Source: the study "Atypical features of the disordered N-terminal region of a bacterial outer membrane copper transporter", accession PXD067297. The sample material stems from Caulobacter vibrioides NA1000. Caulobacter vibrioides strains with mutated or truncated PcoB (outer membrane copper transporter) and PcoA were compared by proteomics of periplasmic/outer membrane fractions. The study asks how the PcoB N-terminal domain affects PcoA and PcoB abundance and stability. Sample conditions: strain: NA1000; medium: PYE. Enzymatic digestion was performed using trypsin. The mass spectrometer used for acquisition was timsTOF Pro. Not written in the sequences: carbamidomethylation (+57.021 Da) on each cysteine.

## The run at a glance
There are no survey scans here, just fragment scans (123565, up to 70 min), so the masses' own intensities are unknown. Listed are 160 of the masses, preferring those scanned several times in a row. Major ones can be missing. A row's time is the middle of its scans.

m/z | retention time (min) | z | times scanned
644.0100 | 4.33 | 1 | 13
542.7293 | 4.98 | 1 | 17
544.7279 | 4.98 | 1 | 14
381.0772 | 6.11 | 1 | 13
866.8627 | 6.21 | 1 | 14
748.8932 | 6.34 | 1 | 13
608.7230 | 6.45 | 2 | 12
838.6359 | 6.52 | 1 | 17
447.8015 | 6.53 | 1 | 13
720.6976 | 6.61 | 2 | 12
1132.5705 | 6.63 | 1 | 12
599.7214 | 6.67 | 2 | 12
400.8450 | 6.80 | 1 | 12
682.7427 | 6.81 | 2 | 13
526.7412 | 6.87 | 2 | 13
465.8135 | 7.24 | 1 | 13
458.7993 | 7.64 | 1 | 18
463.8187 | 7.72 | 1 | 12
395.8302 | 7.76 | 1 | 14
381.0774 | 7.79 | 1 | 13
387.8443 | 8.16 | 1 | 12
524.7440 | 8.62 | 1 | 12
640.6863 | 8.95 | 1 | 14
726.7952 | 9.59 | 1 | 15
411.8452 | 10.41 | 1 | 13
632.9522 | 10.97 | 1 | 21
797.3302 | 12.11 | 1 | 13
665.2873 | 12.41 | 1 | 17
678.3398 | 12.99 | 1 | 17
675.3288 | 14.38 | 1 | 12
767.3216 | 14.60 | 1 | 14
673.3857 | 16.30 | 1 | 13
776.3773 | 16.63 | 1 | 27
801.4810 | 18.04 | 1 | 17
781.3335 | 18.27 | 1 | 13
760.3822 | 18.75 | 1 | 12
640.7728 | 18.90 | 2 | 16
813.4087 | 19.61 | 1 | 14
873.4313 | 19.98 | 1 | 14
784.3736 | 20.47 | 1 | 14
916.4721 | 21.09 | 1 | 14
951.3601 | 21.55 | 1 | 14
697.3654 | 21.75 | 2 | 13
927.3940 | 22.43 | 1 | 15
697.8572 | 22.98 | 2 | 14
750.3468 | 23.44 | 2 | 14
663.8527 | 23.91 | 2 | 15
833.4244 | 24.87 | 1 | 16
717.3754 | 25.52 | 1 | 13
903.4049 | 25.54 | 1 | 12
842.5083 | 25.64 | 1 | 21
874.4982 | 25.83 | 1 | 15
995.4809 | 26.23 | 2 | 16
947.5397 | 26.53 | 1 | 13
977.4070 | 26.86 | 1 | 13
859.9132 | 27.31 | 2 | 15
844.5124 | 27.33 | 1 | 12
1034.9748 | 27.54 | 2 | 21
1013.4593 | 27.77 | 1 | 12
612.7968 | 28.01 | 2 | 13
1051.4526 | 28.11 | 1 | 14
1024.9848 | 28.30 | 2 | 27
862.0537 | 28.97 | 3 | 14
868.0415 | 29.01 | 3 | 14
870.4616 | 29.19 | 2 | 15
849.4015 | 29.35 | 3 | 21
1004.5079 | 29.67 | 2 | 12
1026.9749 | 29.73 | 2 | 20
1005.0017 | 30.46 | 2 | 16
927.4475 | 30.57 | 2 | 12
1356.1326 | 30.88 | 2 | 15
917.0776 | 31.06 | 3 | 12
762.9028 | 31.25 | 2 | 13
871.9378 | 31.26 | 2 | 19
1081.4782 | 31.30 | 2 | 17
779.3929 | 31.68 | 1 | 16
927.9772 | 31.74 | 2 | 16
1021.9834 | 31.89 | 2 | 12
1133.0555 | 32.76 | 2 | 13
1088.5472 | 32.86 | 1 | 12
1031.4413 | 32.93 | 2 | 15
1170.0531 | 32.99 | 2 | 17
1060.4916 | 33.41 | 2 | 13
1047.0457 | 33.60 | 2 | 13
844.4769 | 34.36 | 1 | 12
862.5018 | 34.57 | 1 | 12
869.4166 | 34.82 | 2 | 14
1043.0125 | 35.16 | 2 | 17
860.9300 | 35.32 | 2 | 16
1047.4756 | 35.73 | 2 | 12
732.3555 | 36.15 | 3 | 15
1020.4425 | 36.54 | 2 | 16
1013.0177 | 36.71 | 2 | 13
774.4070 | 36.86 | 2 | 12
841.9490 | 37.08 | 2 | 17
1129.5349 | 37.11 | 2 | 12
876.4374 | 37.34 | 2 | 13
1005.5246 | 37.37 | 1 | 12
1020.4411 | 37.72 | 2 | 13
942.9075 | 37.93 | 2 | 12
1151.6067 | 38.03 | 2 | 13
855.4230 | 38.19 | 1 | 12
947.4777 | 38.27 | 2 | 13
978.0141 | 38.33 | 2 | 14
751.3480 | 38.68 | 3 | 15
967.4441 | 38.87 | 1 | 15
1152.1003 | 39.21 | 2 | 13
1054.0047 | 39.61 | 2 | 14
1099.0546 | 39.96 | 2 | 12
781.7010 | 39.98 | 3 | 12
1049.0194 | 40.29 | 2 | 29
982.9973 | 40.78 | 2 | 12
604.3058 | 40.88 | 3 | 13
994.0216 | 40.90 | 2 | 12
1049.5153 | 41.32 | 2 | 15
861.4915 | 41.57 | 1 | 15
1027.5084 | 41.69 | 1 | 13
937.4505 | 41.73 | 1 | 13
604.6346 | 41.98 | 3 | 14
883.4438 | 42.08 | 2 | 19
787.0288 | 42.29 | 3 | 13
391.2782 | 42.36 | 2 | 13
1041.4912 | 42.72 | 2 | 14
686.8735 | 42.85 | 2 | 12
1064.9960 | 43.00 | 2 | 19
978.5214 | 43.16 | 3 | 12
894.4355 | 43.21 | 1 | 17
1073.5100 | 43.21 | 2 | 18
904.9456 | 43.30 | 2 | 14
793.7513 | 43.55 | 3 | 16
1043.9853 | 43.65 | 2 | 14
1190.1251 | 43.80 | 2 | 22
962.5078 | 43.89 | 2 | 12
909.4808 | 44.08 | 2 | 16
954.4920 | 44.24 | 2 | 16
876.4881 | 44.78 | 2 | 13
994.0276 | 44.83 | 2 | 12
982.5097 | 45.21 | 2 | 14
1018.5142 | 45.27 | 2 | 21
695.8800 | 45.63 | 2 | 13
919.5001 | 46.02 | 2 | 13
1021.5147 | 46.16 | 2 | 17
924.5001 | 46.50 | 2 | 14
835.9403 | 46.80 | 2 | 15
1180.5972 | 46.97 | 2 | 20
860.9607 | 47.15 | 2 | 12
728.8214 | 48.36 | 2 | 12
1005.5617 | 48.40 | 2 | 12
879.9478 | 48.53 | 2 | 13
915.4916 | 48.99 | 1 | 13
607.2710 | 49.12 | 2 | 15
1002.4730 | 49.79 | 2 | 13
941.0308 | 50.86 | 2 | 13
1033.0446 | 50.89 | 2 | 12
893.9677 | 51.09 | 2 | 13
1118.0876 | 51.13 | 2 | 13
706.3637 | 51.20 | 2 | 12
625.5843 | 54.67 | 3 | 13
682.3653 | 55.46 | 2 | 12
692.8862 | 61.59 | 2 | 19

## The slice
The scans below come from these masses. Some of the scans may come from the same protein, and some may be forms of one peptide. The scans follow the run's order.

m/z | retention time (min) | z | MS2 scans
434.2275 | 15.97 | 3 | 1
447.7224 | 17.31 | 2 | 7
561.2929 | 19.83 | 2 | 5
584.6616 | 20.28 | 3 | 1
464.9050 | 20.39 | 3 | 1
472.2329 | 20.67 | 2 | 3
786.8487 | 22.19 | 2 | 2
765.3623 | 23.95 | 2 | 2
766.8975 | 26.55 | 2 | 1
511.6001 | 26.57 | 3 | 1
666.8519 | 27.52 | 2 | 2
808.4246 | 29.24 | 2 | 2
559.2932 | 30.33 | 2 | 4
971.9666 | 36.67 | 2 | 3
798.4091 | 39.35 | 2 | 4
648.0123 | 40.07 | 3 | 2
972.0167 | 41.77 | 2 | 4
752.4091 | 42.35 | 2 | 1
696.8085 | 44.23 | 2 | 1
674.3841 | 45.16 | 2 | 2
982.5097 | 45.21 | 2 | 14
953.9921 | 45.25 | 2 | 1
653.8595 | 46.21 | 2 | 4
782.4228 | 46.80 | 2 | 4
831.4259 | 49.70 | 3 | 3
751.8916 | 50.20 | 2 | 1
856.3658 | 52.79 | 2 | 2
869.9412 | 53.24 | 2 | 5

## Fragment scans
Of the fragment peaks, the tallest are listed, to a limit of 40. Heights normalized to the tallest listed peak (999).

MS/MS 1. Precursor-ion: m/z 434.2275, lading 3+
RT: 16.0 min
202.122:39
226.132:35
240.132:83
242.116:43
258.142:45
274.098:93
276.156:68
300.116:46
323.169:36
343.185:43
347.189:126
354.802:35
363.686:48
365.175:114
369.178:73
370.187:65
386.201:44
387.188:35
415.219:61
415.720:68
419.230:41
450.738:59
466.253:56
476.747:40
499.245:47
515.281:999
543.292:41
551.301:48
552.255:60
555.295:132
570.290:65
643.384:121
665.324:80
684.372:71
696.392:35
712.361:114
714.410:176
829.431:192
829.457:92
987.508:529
Annotated peaks:
  276.16 y2 +EK
  347.19 y3 +A
  515.28 y5 +PA
  258.14 y5^2
  643.38 y6 +K
  714.41 y7 +A
  829.43 y8 +D
  415.22 y8^2
  450.74 y9^2 +A
  987.51 y10 +S
  696.39 y7-H2O
  240.13 internal PAA
  386.20 internal ADAK
Top candidate: EALSADAKPAAEK (confidence 0.99)
From: TonB-dependent receptor (CCNA_03248, A0A0H3CB68)

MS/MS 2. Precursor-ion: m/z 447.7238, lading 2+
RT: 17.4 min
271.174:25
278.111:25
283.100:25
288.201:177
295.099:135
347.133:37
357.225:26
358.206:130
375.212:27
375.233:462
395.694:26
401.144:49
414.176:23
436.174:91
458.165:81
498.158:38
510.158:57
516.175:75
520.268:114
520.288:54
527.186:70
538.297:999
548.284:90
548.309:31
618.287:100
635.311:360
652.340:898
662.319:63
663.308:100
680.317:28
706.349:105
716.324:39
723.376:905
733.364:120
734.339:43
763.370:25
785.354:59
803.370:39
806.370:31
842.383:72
Annotated peaks:
  288.20 y2 +IR
  375.23 y3 +S
  538.30 y4 +Y
  652.34 y5 +N
  723.38 y6 +A
  271.17 y2-NH3
  357.23 y3-H2O
  358.21 y3-NH3
  520.29 y4-H2O
  635.31 y5-NH3
  706.35 y6-NH3
  278.11 internal NY
Top candidate: GNANYSIR (confidence 0.99)
From: TonB-dependent receptor (CCNA_03248, A0A0H3CB68)

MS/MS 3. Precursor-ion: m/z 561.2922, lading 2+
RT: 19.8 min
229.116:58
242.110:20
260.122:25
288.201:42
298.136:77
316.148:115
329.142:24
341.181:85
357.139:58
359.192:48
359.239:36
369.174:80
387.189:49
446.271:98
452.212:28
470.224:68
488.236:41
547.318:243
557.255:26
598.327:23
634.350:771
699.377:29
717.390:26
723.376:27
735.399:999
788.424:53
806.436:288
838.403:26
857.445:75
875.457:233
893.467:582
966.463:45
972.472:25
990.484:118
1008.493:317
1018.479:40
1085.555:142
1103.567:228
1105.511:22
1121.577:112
Annotated peaks:
  288.20 y2 +LR
  359.24 y3 +A
  446.27 y4 +S
  547.32 y5 +T
  634.35 y6 +S
  735.40 y7 +T
  806.44 y8 +A
  893.47 y9 +S
  1008.49 y10 +D
  229.12 b2 +LD
  316.15 b3 +S
  387.19 b4 +A
  488.24 b5 +T
  717.39 y7-H2O
  788.42 y8-H2O
  875.46 y9-H2O
  990.48 y10-H2O
  298.14 b3-H2O
  369.17 b4-H2O
  470.22 b5-H2O
  557.26 b6-H2O
  359.19 a4
  1121.58 precursor
  260.12 internal SAT
Top candidate: LDSATSTSALR (confidence 0.99)
From: TonB-dependent receptor (CCNA_03248, A0A0H3CB68)

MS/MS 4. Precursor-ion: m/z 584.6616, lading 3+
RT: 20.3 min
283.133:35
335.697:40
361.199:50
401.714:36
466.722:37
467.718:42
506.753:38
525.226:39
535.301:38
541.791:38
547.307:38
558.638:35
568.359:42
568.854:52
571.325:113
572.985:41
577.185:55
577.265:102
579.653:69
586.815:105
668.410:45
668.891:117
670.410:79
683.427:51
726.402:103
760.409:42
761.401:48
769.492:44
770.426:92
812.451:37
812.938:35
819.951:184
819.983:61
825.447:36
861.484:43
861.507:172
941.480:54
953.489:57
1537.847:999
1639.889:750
Annotated peaks:
  571.33 y5
  670.41 y6 +V
  568.36 y10^2
  668.41 y12^2 +AQ(+0.98)
  1537.85 y14 +SD
  819.95 y15^2 +T
  541.79 b10^2
  760.41 y14-H2O^2
Top candidate: ITSDAQ(+0.98)RPVLVGNKPR (confidence 0.40)
From: a variant or close relative of TonB-dependent receptor (CCNA_03248, A0A0H3CB68), if the peptide is right

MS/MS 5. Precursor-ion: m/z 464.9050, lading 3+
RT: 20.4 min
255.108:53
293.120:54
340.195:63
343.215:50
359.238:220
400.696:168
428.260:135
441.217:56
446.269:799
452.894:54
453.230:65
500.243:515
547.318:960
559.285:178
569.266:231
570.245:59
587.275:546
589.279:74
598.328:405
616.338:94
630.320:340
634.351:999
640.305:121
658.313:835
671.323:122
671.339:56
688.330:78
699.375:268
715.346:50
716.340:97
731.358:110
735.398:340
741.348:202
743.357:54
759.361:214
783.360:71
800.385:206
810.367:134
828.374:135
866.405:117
Relative to scan 3, the neutral mass is about 271.12 Da heavier. The peaks in common include scan 3's y3, y4, y5, y6 and y7. Moved by the same mass: that scan's b2 to 500.24 (b4 here), b3 to 587.28 (b5 here), b4 to 658.31 (b6 here), b5 to 759.36 (b7 here).
Annotated peaks:
  359.24 y3 +ALR
  446.27 y4 +S
  547.32 y5 +T
  634.35 y6 +S
  735.40 y7 +T
  500.24 b4
  587.28 b5 +S
  658.31 b6 +A
  759.36 b7 +T
  428.26 y4-H2O
  616.34 y6-H2O
  255.11 b2-NH3
  569.27 b5-H2O
  570.25 b5-NH3
  640.31 b6-H2O
  741.35 b7-H2O
  828.37 b8-H2O
  559.29 a5
  630.32 a6
Top candidate: DRLDSATSTSALR (confidence 0.99)
From: TonB-dependent receptor (CCNA_03248, A0A0H3CB68)

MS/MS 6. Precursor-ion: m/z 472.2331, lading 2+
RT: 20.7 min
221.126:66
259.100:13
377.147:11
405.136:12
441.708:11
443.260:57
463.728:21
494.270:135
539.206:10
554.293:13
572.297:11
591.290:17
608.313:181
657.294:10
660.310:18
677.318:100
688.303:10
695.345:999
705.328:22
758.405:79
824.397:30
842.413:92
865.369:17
Annotated peaks:
  494.27 y4
  608.31 y5 +N
  695.35 y6 +S
  842.41 y7 +F
  591.29 y5-NH3
  824.40 y7-H2O
  221.13 a2
  463.73 precursor-NH3^2
Top candidate: TFSNGYVR (confidence 0.99)
From: a variant or close relative of TonB-dependent receptor (CCNA_03248, A0A0H3CB68)

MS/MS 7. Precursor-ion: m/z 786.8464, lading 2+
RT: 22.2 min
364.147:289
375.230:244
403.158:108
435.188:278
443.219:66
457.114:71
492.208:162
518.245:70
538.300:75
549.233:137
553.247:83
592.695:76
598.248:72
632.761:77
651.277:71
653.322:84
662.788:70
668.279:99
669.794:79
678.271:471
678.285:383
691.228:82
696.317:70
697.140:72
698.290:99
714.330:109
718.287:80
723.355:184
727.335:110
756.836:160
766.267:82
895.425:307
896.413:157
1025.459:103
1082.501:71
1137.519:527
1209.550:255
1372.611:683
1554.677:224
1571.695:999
Annotated peaks:
  375.23 y3 +SIR
  538.30 y4 +Y
  653.32 y5 +N(+0.98)
  895.43 y8 +GNA
  1209.55 y12
  1372.61 y13 +Y
  364.15 b3 +AEY
  435.19 b4 +A
  492.21 b5 +G
  549.23 b6 +G
  678.27 b7 +E
  678.29 y13-NH3^2
Top candidate: AEYAGGEGNAN(+0.98)YSIR (confidence 0.95)
From: TonB-dependent receptor (CCNA_03248, A0A0H3CB68)

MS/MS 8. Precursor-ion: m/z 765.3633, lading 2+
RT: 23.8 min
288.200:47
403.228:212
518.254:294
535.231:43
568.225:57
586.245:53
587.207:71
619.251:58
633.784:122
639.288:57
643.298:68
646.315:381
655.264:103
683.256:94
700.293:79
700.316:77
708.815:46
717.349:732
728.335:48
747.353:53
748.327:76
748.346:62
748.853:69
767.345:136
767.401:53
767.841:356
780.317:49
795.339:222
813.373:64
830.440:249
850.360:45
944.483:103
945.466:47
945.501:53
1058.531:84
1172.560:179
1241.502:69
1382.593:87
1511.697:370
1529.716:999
Annotated peaks:
  288.20 y2 +LR
  403.23 y3 +D
  518.25 y4 +D
  646.32 y5 +Q
  717.35 y6 +A
  830.44 y7 +L
  944.48 y8 +N
  1058.53 y9 +N
  1172.56 y10 +N
  708.82 y12^2 +DQ(+0.98)
  586.25 b5
  700.29 b6 +N
  813.37 b7 +L
  700.32 y6-NH3
  683.26 b6-NH3
  1529.72 precursor
Top candidate: LDQ(+0.98)NNNLAQDDLR (confidence 0.95)
From: a variant or close relative of TonB-dependent receptor (CCNA_03248, A0A0H3CB68)

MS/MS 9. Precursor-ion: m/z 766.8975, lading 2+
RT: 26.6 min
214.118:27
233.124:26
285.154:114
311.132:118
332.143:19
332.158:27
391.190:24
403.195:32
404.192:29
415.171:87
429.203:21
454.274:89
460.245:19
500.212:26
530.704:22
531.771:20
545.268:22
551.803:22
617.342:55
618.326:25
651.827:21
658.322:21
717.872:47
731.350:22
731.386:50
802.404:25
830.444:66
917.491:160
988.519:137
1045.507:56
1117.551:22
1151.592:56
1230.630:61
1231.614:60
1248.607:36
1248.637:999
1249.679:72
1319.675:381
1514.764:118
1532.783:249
Annotated peaks:
  830.44 y7
  917.49 y8 +S
  988.52 y9 +A
  1151.59 y10 +Y
  1248.64 y11 +P
  1319.68 y12 +A
  214.12 b2 +VN
  285.15 b3 +A
  545.27 b5 +PY
  1230.63 y11-H2O
  1231.61 y11-NH3
  651.83 y12-NH3^2
  1532.78 precursor
  332.16 internal APY
  403.20 internal APYA
  415.17 internal NYH
Top candidate: VNAPYASLNYHVGK (confidence 0.90)
From: a variant or close relative of TonB-dependent receptor (CCNA_03248, A0A0H3CB68)

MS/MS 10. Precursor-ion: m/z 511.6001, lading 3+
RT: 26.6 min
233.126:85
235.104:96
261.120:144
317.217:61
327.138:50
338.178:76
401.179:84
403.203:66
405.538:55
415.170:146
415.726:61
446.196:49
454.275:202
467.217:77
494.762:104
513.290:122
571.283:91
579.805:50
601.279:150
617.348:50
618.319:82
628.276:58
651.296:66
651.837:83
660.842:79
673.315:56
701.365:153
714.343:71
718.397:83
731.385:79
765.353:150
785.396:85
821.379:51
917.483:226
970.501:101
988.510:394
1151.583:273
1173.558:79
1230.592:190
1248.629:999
Same neutral mass as scan 9, at another charge and at about the same time. Shared peaks include scan 9's y8, y9, y10 and y11.
Annotated peaks:
  415.73 y7^2
  917.48 y8 +S
  988.51 y9 +A
  494.76 y9^2
  1151.58 y10 +Y
  1248.63 y11 +P
  1230.59 b11
  970.50 y9-H2O
  651.84 y12-NH3^2
  233.13 internal PY-CO
  261.12 internal PY
  415.17 internal NYH
Top candidate: VNAPYASLNYHVGK (confidence 0.90)
From: a variant or close relative of TonB-dependent receptor (CCNA_03248, A0A0H3CB68)

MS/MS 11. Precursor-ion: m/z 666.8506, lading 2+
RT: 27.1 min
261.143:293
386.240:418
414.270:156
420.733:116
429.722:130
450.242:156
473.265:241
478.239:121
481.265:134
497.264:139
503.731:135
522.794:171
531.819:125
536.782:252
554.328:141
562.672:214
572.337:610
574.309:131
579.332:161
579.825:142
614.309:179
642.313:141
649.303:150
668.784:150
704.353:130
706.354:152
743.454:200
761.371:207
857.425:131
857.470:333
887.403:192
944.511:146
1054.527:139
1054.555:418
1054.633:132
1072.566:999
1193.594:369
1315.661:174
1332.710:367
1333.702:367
Annotated peaks:
  261.14 y2 +IE
  704.35 y6
  761.37 y7 +G
  386.24 b4
  473.27 b5 +S
  572.34 b6 +V
  857.47 b9 +GLD
  944.51 b10 +S
  1072.57 b11 +Q
  536.78 b11^2
  554.33 b6-H2O
  420.73 b9-NH3^2
  1054.56 b11-H2O
Top candidate: SKVASVGLDSQIE (confidence 0.99)
From: TonB-dependent receptor (CCNA_03248, A0A0H3CB68)

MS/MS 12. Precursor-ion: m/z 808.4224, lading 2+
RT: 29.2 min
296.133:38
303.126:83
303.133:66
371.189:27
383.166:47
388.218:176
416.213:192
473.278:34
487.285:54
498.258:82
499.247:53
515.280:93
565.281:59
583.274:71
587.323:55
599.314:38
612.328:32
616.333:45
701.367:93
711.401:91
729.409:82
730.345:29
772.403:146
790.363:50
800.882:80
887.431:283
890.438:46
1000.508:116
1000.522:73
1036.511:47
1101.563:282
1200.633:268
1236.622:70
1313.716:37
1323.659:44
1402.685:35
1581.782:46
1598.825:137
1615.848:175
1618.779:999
Annotated peaks:
  473.28 y4
  587.32 y5 +N
  701.37 y6 +N
  772.40 y7 +A
  887.43 y8 +D
  1000.52 y9 +L
  1101.56 y10 +T
  1200.63 y11 +V
  1313.72 y12 +I
  303.13 b3 +TSN
  416.21 b4 +I
  515.28 b5 +V
  616.33 b6 +T
  729.41 b7 +L
  498.26 b5-NH3
  711.40 b7-H2O
  388.22 a4
  487.29 a5
Top candidate: TSNIVTLDANNNIAR (confidence 0.99)
From: TonB-dependent receptor (CCNA_03248, A0A0H3CB68)

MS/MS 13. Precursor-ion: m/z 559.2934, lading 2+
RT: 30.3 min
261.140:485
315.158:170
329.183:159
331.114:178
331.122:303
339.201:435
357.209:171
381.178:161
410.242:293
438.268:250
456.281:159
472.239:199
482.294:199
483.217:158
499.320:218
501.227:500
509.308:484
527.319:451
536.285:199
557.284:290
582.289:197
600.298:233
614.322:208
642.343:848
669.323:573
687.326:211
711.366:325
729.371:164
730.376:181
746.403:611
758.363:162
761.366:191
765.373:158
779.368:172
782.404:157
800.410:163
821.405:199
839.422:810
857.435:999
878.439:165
Against scan 11, the neutral mass is about 215.11 Da lighter. The peaks in common include that scan's y2 and y7. Shifted by that mass: scan 11's b9 to 642.34 (b7 here), b11 to 857.44 (b9 here).
Annotated peaks:
  261.14 y2 +IE
  761.37 y7
  357.21 b4
  527.32 b6 +GL
  642.34 b7 +D
  729.37 b8 +S
  857.44 b9 +Q
  687.33 y6-NH3
  339.20 b4-H2O
  509.31 b6-H2O
  711.37 b8-H2O
  839.42 b9-H2O
  499.32 a6
  329.18 internal SQI
  331.12 internal DSQ
Top candidate: VASVGLDSQIE (confidence 0.98)
From: TonB-dependent receptor (CCNA_03248, A0A0H3CB68)

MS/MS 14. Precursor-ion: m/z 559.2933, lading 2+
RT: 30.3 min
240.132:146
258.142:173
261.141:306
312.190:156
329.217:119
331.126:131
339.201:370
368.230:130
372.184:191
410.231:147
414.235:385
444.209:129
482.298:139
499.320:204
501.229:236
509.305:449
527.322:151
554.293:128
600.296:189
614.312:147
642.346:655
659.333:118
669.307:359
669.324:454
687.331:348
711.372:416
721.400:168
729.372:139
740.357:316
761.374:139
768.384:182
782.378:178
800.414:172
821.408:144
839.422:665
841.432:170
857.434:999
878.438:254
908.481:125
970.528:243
Same precursor as scan 13 and at about the same time. The peaks in common include that scan's b6, b7, b8, b9, y2 and y7.
Annotated peaks:
  261.14 y2 +IE
  761.37 y7
  258.14 b3 +VAS
  414.24 b5 +VG
  527.32 b6 +L
  642.35 b7 +D
  729.37 b8 +S
  857.43 b9 +Q
  970.53 b10 +I
  372.18 y3-NH3
  687.33 y6-NH3
  240.13 b3-H2O
  339.20 b4-H2O
  509.31 b6-H2O
  711.37 b8-H2O
  839.42 b9-H2O
  331.13 internal DSQ
  444.21 internal LDSQ
Top candidate: VASVGLDSQIE (confidence 0.99)
From: TonB-dependent receptor (CCNA_03248, A0A0H3CB68)

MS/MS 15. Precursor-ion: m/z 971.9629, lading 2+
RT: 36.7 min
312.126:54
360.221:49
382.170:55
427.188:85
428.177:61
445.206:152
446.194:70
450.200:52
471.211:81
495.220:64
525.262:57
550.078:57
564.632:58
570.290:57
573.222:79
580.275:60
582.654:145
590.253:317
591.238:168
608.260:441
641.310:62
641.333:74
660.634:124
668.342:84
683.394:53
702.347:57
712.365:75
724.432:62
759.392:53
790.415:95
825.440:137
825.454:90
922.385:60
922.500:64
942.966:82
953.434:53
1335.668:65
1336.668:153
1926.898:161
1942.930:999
Annotated peaks:
  360.22 y3 +NVK
  1335.67 y12
  668.34 y12^2
  445.21 b5
  608.26 b6 +Y
  953.43 b9 +PTF
  427.19 b5-H2O
  428.18 b5-NH3
  590.25 b6-H2O
  591.24 b6-NH3
  580.28 a6
  1942.93 precursor
  450.20 internal TNAY
Top candidate: TGTNAYPTFSNPANFNVK (confidence 0.60)
From: TonB-dependent receptor (CCNA_03248, A0A0H3CB68), if the peptide is right

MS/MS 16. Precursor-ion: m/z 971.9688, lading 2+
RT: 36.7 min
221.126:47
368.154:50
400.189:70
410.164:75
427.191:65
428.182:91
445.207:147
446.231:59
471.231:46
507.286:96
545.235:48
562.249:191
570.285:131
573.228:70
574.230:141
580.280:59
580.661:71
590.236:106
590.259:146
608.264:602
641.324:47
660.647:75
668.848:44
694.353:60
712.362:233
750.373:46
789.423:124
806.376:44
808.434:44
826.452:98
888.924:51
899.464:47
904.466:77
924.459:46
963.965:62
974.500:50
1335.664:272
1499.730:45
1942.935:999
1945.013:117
Annotated peaks:
  507.29 y4
  789.42 y7 +PAN
  1335.66 y12
  445.21 b5
  608.26 b6 +Y
  806.38 b8 +PT
  427.19 b5-H2O
  428.18 b5-NH3
  590.26 b6-H2O
  1942.94 precursor
Top candidate: TGTNAYPTFSNPANFNVK (confidence 0.90)
From: TonB-dependent receptor (CCNA_03248, A0A0H3CB68)

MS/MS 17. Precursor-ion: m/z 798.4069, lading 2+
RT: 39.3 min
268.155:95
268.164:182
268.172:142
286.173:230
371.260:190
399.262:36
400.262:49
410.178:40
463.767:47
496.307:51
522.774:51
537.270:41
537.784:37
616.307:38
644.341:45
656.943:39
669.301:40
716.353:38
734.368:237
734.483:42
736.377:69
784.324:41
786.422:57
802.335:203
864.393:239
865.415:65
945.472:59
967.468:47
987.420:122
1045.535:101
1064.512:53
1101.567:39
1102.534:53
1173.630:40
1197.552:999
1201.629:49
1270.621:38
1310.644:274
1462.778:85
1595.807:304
Annotated peaks:
  802.34 y7
  987.42 y9 +GQ
  1197.55 y11 +PL
  1310.64 y12 +L
  286.17 b3 +VSV
  399.26 b4 +L
  496.31 b5 +P
  1462.78 b14
  784.32 y7-H2O
  268.16 b3-H2O
  1595.81 precursor
  669.30 internal PGHVDY
Top candidate: VSVLPLGQPGHVDYD (confidence 0.90)
From: a variant or close relative of TonB-dependent receptor (CCNA_03248, A0A0H3CB68)

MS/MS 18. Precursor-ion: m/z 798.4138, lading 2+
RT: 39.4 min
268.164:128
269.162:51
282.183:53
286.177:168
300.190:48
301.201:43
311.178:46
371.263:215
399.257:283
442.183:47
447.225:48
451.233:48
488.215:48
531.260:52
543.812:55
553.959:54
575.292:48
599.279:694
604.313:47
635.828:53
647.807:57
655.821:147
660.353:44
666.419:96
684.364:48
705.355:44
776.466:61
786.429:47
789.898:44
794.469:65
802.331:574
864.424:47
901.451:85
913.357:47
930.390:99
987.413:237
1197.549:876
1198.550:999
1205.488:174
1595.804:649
Same precursor as scan 17 and at about the same time. The peaks in common include scan 17's b3, b4, y7, y9 and y11.
Annotated peaks:
  802.33 y7
  930.39 y8 +Q
  987.41 y9 +G
  1197.55 y11 +PL
  599.28 y11^2
  655.82 y12^2 +L
  705.36 y13^2 +V
  286.18 b3 +VSV
  399.26 b4 +L
  666.42 b7 +PLG
  794.47 b8 +Q
  913.36 y8-NH3
  268.16 b3-H2O
  776.47 b8-H2O
  371.26 a4
  789.90 precursor-NH3^2
  1595.80 precursor
  300.19 internal SVL
  1198.55 y11 M+1
Top candidate: VSVLPLGQPGHVDYD (confidence 0.90)
From: a variant or close relative of TonB-dependent receptor (CCNA_03248, A0A0H3CB68)

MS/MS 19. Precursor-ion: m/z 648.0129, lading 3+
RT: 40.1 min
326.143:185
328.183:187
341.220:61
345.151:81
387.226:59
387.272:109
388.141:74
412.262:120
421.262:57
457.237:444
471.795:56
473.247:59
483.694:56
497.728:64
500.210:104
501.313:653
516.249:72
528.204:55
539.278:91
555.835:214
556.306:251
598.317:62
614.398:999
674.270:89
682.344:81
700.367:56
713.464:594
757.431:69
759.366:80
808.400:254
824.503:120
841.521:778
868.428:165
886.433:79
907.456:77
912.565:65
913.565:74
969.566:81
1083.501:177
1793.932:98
Annotated peaks:
  387.27 y3 +IVR
  501.31 y4 +N
  614.40 y5 +L
  713.46 y6 +V
  841.52 y7 +Q
  421.26 y7^2
  912.57 y8 +A
  457.24 b4
  556.31 b5 +V
  700.37 b7 +SG
  886.43 b9 +AD
  824.50 y7-NH3
  326.14 b3-H2O
  539.28 b5-NH3
  682.34 b7-H2O
  868.43 b9-H2O
  1083.50 b12-H2O
  341.22 internal QIV
  913.57 y8 M+1
Top candidate: NTQIVSGADGSAQVLNIVR (confidence 0.99)
From: a variant or close relative of TonB-dependent receptor (CCNA_03248, A0A0H3CB68)

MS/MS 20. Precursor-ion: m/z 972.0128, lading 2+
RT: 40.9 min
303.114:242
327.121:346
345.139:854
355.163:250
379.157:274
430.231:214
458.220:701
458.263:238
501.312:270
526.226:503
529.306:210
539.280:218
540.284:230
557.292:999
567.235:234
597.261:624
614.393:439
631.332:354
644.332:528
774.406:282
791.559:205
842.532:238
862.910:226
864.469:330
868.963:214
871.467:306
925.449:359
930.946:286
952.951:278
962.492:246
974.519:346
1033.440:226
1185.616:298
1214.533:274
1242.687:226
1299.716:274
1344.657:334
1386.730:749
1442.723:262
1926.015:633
Compared with scan 19, the neutral mass is about 0.99 Da heavier. The peaks in common include that scan's y4 and y5. Moved by the same mass: that scan's b4 to 458.22, b5 to 557.29.
Annotated peaks:
  501.31 y4
  614.39 y5 +L
  1242.69 y12
  1299.72 y13 +G
  1386.73 y14 +S
  864.47 y17^2 +Q(+0.98)IV
  345.14 b3 +NTQ(+0.98)
  458.22 b4 +I
  557.29 b5 +V
  644.33 b6 +S
  1442.72 b15
  539.28 b5-H2O
  430.23 a4
Top candidate: NTQ(+0.98)IVSGADGSAQVLNIVR (confidence 0.80); alternatively N(+0.98)TQIVSGADGSAQVLNIVR (confidence 0.10)
From: a variant or close relative of TonB-dependent receptor (CCNA_03248, A0A0H3CB68)

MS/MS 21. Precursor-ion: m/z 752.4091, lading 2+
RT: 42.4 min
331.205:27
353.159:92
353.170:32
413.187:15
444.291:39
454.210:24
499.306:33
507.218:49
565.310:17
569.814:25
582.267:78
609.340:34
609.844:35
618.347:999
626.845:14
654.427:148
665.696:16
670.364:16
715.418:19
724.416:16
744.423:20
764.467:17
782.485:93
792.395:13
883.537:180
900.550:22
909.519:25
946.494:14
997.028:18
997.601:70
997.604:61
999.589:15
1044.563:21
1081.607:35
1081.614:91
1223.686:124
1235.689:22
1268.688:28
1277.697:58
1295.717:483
Annotated peaks:
  900.55 y9
  997.60 y10 +P
  499.31 y10^2
  507.22 b5
  883.54 y9-NH3
  1268.69 y13-NH3
  670.36 y14-NH3^2
Top candidate: FASNSPGGVINLISK (confidence 0.30); alternatively FASNSPGGVINLLSK (confidence 0.30)
From: TonB-dependent receptor (CCNA_03248, A0A0H3CB68), if the peptide is right

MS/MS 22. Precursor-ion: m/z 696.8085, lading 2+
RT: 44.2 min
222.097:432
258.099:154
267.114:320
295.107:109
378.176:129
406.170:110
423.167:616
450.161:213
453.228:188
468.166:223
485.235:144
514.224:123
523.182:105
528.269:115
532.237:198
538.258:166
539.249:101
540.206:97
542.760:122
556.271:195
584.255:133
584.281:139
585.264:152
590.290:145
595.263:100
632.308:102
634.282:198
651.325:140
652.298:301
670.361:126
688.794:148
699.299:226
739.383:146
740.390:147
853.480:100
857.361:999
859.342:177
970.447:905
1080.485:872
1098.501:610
Annotated peaks:
  453.23 y3 +FMR
  699.30 y5 +DM
  857.36 y7 +GT
  970.45 y8 +L
  1098.50 y9 +Q
  295.11 b2 +MY
  423.17 b3 +Q
  1080.49 y9-H2O
  267.11 a2
Top candidate: MYQLGTDMFMR (confidence 0.99)
From: a variant or close relative of TonB-dependent receptor (CCNA_03248, A0A0H3CB68)

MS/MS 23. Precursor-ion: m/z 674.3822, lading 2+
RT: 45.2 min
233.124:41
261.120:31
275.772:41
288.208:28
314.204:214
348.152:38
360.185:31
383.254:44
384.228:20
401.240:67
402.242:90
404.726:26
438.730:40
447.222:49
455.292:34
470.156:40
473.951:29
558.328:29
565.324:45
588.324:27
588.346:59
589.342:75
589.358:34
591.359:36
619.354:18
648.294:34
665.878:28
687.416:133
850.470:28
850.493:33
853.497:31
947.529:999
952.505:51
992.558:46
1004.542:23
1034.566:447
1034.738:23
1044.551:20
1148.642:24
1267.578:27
Annotated peaks:
  288.21 y2 +IR
  588.35 y5 +SNV
  687.42 y6 +V
  850.47 y7 +Y
  947.53 y8 +P
  1034.57 y9 +S
  314.20 b3 +SLL
  401.24 b4 +S
  565.32 y10-H2O^2
  665.88 precursor-NH3^2
  447.22 internal SPYV
Top candidate: SLLSPYVSNVIR (confidence 0.99)
From: a variant or close relative of TonB-dependent receptor (CCNA_03248, A0A0H3CB68)

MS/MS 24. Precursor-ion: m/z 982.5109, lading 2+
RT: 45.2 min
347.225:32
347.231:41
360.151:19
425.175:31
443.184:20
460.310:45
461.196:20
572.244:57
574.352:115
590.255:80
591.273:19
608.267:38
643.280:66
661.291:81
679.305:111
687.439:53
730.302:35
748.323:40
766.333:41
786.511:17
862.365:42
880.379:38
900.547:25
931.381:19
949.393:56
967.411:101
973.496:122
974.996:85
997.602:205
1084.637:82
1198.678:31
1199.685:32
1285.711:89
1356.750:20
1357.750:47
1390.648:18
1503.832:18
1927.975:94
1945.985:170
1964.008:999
Annotated peaks:
  347.23 y3 +ISK
  460.31 y4 +L
  574.35 y5 +N
  687.44 y6 +I
  786.51 y7 +V
  900.55 y9 +GG
  997.60 y10 +P
  1084.64 y11 +S
  1198.68 y12 +N
  1285.71 y13 +S
  1356.75 y14 +A
  360.15 b5
  461.20 b6 +T
  608.27 b7 +F
  679.31 b8 +A
  766.33 b9 +S
  880.38 b10 +N
  967.41 b11 +S
  1390.65 b16
  443.18 b6-H2O
  590.26 b7-H2O
  661.29 b8-H2O
  748.32 b9-H2O
  862.37 b10-H2O
  949.39 b11-H2O
  973.50 precursor-H2O^2
  1964.01 precursor
  1199.69 y12 M+1
Top candidate: GGSASTFASNSPGGVINLISK (confidence 0.50); alternatively GGSASTFASNSPGGVINLLSK (confidence 0.50)
From: TonB-dependent receptor (CCNA_03248, A0A0H3CB68)

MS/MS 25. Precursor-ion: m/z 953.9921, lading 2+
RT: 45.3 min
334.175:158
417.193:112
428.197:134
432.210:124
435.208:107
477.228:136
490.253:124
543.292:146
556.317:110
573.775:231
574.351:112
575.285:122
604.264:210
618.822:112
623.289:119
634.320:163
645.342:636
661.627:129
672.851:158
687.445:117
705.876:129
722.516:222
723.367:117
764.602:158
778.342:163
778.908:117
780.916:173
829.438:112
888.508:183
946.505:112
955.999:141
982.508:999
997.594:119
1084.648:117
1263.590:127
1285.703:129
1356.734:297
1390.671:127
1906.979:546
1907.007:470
Annotated peaks:
  574.35 y5
  687.45 y6 +I
  997.59 y10
  1285.70 y13 +SNS
  1356.73 y14 +A
  604.26 b7-H2O
  1906.98 precursor
Top candidate: GSASTFASNSPGGVINLISK (confidence 0.45); alternatively GSASTFASNSPGGVINLLSK (confidence 0.45)
From: TonB-dependent receptor (CCNA_03248, A0A0H3CB68)

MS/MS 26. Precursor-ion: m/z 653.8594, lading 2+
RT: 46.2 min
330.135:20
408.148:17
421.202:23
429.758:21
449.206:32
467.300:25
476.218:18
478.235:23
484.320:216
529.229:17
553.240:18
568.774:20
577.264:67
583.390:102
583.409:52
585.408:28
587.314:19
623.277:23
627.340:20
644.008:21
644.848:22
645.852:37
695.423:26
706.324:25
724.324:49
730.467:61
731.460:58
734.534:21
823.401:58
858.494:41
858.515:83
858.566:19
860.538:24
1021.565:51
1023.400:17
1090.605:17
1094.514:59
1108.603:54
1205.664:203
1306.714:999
Annotated peaks:
  484.32 y4
  583.39 y5 +V
  730.47 y6 +F
  858.52 y7 +Q
  429.76 y7^2
  1021.57 y8 +Y
  1108.60 y9 +S
  1205.66 y10 +P
  449.21 b4
  577.26 b5 +Q
  724.32 b6 +F
  823.40 b7 +V
  467.30 y4-NH3
  1090.61 y9-H2O
  706.32 b6-H2O
  644.85 precursor-H2O^2
  1306.71 precursor
  623.28 internal PSYQF
Top candidate: TPSYQFVPIRV (confidence 0.99)
From: TonB-dependent receptor (CCNA_03248, A0A0H3CB68)

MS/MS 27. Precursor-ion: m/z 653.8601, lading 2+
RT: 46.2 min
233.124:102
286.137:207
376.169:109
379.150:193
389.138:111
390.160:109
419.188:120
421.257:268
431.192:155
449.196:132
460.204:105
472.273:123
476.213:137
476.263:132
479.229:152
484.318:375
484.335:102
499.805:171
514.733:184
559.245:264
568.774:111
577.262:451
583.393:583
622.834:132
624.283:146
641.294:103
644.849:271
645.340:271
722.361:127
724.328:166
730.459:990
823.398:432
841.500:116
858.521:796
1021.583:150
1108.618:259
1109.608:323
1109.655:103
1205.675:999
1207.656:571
Same precursor as scan 26 and at about the same time. Recurring here: that scan's b7, y4, y5, y6, y7, y8, y9 and y10.
Annotated peaks:
  484.32 y4
  583.39 y5 +V
  730.46 y6 +F
  858.52 y7 +Q
  1021.58 y8 +Y
  1108.62 y9 +S
  1205.68 y10 +P
  286.14 b3 +TPS
  449.20 b4 +Y
  577.26 b5 +Q
  724.33 b6 +F
  823.40 b7 +V
  841.50 y7-NH3
  421.26 y7-NH3^2
  431.19 b4-H2O
  559.25 b5-H2O
  644.85 precursor-H2O^2
  645.34 precursor-NH3^2
  476.21 internal PSYQ
Top candidate: TPSYQFVPIRV (confidence 0.99)
From: TonB-dependent receptor (CCNA_03248, A0A0H3CB68)

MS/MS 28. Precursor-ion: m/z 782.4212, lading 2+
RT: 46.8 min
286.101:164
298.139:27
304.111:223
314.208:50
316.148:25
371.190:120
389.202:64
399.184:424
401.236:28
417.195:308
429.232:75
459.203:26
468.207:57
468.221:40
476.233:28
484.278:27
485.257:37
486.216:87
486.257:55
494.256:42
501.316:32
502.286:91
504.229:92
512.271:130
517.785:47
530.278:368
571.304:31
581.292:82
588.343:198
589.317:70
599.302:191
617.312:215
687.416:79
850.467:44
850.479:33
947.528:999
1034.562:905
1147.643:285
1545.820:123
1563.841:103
Compared with scan 23, the neutral mass is about 216.08 Da heavier. Shared peaks include that scan's y5, y6, y7, y8 and y9. Moved by the same mass: scan 23's b3 to 530.28 (b5 here), b4 to 617.31 (b6 here).
Annotated peaks:
  501.32 y4
  588.34 y5 +S
  687.42 y6 +V
  850.48 y7 +Y
  947.53 y8 +P
  1034.56 y9 +S
  517.79 y9^2
  1147.64 y10 +L
  304.11 b3 +TDS
  417.20 b4 +L
  530.28 b5 +L
  617.31 b6 +S
  484.28 y4-NH3
  286.10 b3-H2O
  399.18 b4-H2O
  512.27 b5-H2O
  599.30 b6-H2O
  389.20 a4
  502.29 a5
  589.32 a6
  1563.84 precursor
  298.14 internal DSL-H2O
  314.21 internal SLL
  316.15 internal DSL
  401.24 internal SLLS
  429.23 internal DSLL
Top candidate: TDSLLSPYVSNVIR (confidence 0.99)
From: a variant or close relative of TonB-dependent receptor (CCNA_03248, A0A0H3CB68)

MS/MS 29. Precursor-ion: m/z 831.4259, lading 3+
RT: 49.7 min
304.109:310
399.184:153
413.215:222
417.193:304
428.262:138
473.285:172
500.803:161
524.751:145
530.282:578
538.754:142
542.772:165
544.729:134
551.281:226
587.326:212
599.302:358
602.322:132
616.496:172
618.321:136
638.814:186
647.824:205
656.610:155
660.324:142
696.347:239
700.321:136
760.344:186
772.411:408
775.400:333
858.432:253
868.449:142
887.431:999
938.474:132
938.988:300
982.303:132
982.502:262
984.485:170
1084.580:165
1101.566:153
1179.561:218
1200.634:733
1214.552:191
Against scan 12, this peptide measures about 876.43 Da heavier. The peaks in common include scan 12's y4, y5, y7, y8, y10 and y11. Moved by the same mass: scan 12's b3 to 1179.56 (b11 here).
Annotated peaks:
  473.29 y4
  587.33 y5 +N
  772.41 y7 +AN
  887.43 y8 +D
  1101.57 y10 +TL
  551.28 y10^2
  1200.63 y11 +V
  938.47 y17^2
  304.11 b3 +TDS
  417.19 b4 +L
  530.28 b5 +L
  1179.56 b11
  982.50 y9-H2O
  542.77 y10-NH3^2
  399.18 b4-H2O
  599.30 b6-H2O
  696.35 b7-H2O
  413.22 internal NNIA
Top candidate: TDSLLSPYTSNIVTLDANNNIAR (confidence 0.99)
From: TonB-dependent receptor (CCNA_03248, A0A0H3CB68)

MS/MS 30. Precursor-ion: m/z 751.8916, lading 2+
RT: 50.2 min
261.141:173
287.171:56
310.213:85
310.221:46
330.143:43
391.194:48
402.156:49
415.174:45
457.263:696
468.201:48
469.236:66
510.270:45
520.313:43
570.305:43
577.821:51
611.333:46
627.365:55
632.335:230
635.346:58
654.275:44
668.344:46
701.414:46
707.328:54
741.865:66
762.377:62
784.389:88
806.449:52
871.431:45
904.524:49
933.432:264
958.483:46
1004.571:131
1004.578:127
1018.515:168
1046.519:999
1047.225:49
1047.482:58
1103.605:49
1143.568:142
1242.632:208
Annotated peaks:
  261.14 y2 +LE
  457.26 y4 +PV
  627.37 y6 +GL
  871.43 y8 +ED
  391.19 b3 +YVQ
  632.34 b5 +LQ
  933.43 b8 +EDG
  1046.52 b9 +L
  1143.57 b10 +P
  1242.63 b11 +V
  1018.52 a9
  310.21 internal LPV
Top candidate: YVQLQEDGLPVLE (confidence 0.99)
From: TonB-dependent receptor (CCNA_03248, A0A0H3CB68)

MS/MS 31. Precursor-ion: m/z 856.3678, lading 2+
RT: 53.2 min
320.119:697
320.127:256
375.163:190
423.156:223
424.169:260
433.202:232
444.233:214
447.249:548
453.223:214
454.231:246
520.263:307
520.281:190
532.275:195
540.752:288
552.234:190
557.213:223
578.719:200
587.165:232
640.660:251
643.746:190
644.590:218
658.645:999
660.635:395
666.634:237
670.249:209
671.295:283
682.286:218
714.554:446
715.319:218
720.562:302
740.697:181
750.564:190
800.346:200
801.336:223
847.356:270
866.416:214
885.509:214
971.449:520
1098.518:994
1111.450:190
Annotated peaks:
  453.22 y3 +FMR
  800.35 y6 +TDM
  1098.52 y9 +QLG
  320.13 b3 +FGD
  540.75 y9-H2O^2
  1111.45 b10-NH3
  847.36 precursor-H2O^2
Top candidate: FGDMYQLGTDMFMR (confidence 0.30)
From: a variant or close relative of TonB-dependent receptor (CCNA_03248, A0A0H3CB68), if the peptide is right

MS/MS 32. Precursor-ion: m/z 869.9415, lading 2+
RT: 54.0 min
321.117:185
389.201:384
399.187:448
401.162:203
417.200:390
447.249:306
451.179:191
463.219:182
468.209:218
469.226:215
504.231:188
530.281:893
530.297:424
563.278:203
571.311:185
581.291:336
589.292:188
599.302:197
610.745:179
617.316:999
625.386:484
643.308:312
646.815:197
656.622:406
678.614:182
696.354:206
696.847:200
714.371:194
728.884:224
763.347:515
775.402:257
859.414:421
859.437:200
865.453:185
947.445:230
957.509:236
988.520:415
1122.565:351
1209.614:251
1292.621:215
Compared with scan 29, this peptide measures about 753.39 Da lighter. Recurring here: scan 29's b4 and b5. Moved by the same mass: scan 29's y11 to 447.25 (y4 here).
Annotated peaks:
  447.25 y4
  1122.57 y10
  1209.61 y11 +S
  417.20 b4
  530.28 b5 +L
  617.32 b6 +S
  714.37 b7 +P
  1292.62 b12
  399.19 b4-H2O
  599.30 b6-H2O
  696.35 b7-H2O
  859.41 b8-H2O
  389.20 a4
Top candidate: TDSLLSPYTSNIVTLD (confidence 0.90)
From: TonB-dependent receptor (CCNA_03248, A0A0H3CB68)

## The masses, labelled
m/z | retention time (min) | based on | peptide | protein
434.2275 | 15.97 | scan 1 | EALSADAKPAAEK | TonB-dependent receptor (A0A0H3CB68)
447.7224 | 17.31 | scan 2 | GNANYSIR | TonB-dependent receptor (A0A0H3CB68)
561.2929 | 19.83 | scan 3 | LDSATSTSALR | TonB-dependent receptor (A0A0H3CB68)
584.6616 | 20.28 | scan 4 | ITSDAQ(+0.98)RPVLVGNKPR (only a guess) | a variant or close relative of TonB-dependent receptor (A0A0H3CB68), if the peptide is right
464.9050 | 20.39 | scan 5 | DRLDSATSTSALR | TonB-dependent receptor (A0A0H3CB68)
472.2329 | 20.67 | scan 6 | TFSNGYVR | a variant or close relative of TonB-dependent receptor (A0A0H3CB68)
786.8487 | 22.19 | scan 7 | AEYAGGEGNAN(+0.98)YSIR | TonB-dependent receptor (A0A0H3CB68)
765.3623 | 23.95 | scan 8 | LDQ(+0.98)NNNLAQDDLR | a variant or close relative of TonB-dependent receptor (A0A0H3CB68)
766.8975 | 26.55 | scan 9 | VNAPYASLNYHVGK | a variant or close relative of TonB-dependent receptor (A0A0H3CB68)
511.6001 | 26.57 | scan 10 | VNAPYASLNYHVGK | a variant or close relative of TonB-dependent receptor (A0A0H3CB68)
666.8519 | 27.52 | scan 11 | SKVASVGLDSQIE | TonB-dependent receptor (A0A0H3CB68)
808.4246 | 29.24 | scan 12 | TSNIVTLDANNNIAR | TonB-dependent receptor (A0A0H3CB68)
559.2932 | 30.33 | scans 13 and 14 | VASVGLDSQIE | TonB-dependent receptor (A0A0H3CB68)
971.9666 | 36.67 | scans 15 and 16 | TGTNAYPTFSNPANFNVK | TonB-dependent receptor (A0A0H3CB68)
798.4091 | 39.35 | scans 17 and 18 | VSVLPLGQPGHVDYD | a variant or close relative of TonB-dependent receptor (A0A0H3CB68)
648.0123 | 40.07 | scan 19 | NTQIVSGADGSAQVLNIVR | a variant or close relative of TonB-dependent receptor (A0A0H3CB68)
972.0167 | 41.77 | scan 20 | NTQ(+0.98)IVSGADGSAQVLNIVR (site uncertain) | a variant or close relative of TonB-dependent receptor (A0A0H3CB68)
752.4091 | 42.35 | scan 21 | FASNSPGGVINLISK (only a guess) | TonB-dependent receptor (A0A0H3CB68), if the peptide is right
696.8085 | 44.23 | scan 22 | MYQLGTDMFMR | a variant or close relative of TonB-dependent receptor (A0A0H3CB68)
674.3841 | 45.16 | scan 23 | SLLSPYVSNVIR | a variant or close relative of TonB-dependent receptor (A0A0H3CB68)
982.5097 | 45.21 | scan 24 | GGSASTFASNSPGGVINLISK (I or L uncertain) | TonB-dependent receptor (A0A0H3CB68)
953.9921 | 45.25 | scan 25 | GSASTFASNSPGGVINLISK (I or L uncertain) | TonB-dependent receptor (A0A0H3CB68)
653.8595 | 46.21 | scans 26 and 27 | TPSYQFVPIRV | TonB-dependent receptor (A0A0H3CB68)
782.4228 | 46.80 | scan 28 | TDSLLSPYVSNVIR | a variant or close relative of TonB-dependent receptor (A0A0H3CB68)
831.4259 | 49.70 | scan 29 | TDSLLSPYTSNIVTLDANNNIAR | TonB-dependent receptor (A0A0H3CB68)
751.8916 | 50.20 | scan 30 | YVQLQEDGLPVLE | TonB-dependent receptor (A0A0H3CB68)
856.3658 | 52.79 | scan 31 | FGDMYQLGTDMFMR (only a guess) | a variant or close relative of TonB-dependent receptor (A0A0H3CB68), if the peptide is right
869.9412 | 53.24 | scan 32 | TDSLLSPYTSNIVTLD | TonB-dependent receptor (A0A0H3CB68)

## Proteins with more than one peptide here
- Scans 1, 2, 3, 5, 6, 7, 8, 9, 10, 11, 12, 13, 14, 16, 17, 18, 19, 20, 22, 23, 24, 25, 26, 27, 28, 29, 30 and 32: 23 peptides of TonB-dependent receptor (CCNA_03248, A0A0H3CB68) or of its close relatives. Scans 4, 15, 21 and 31 may belong here too.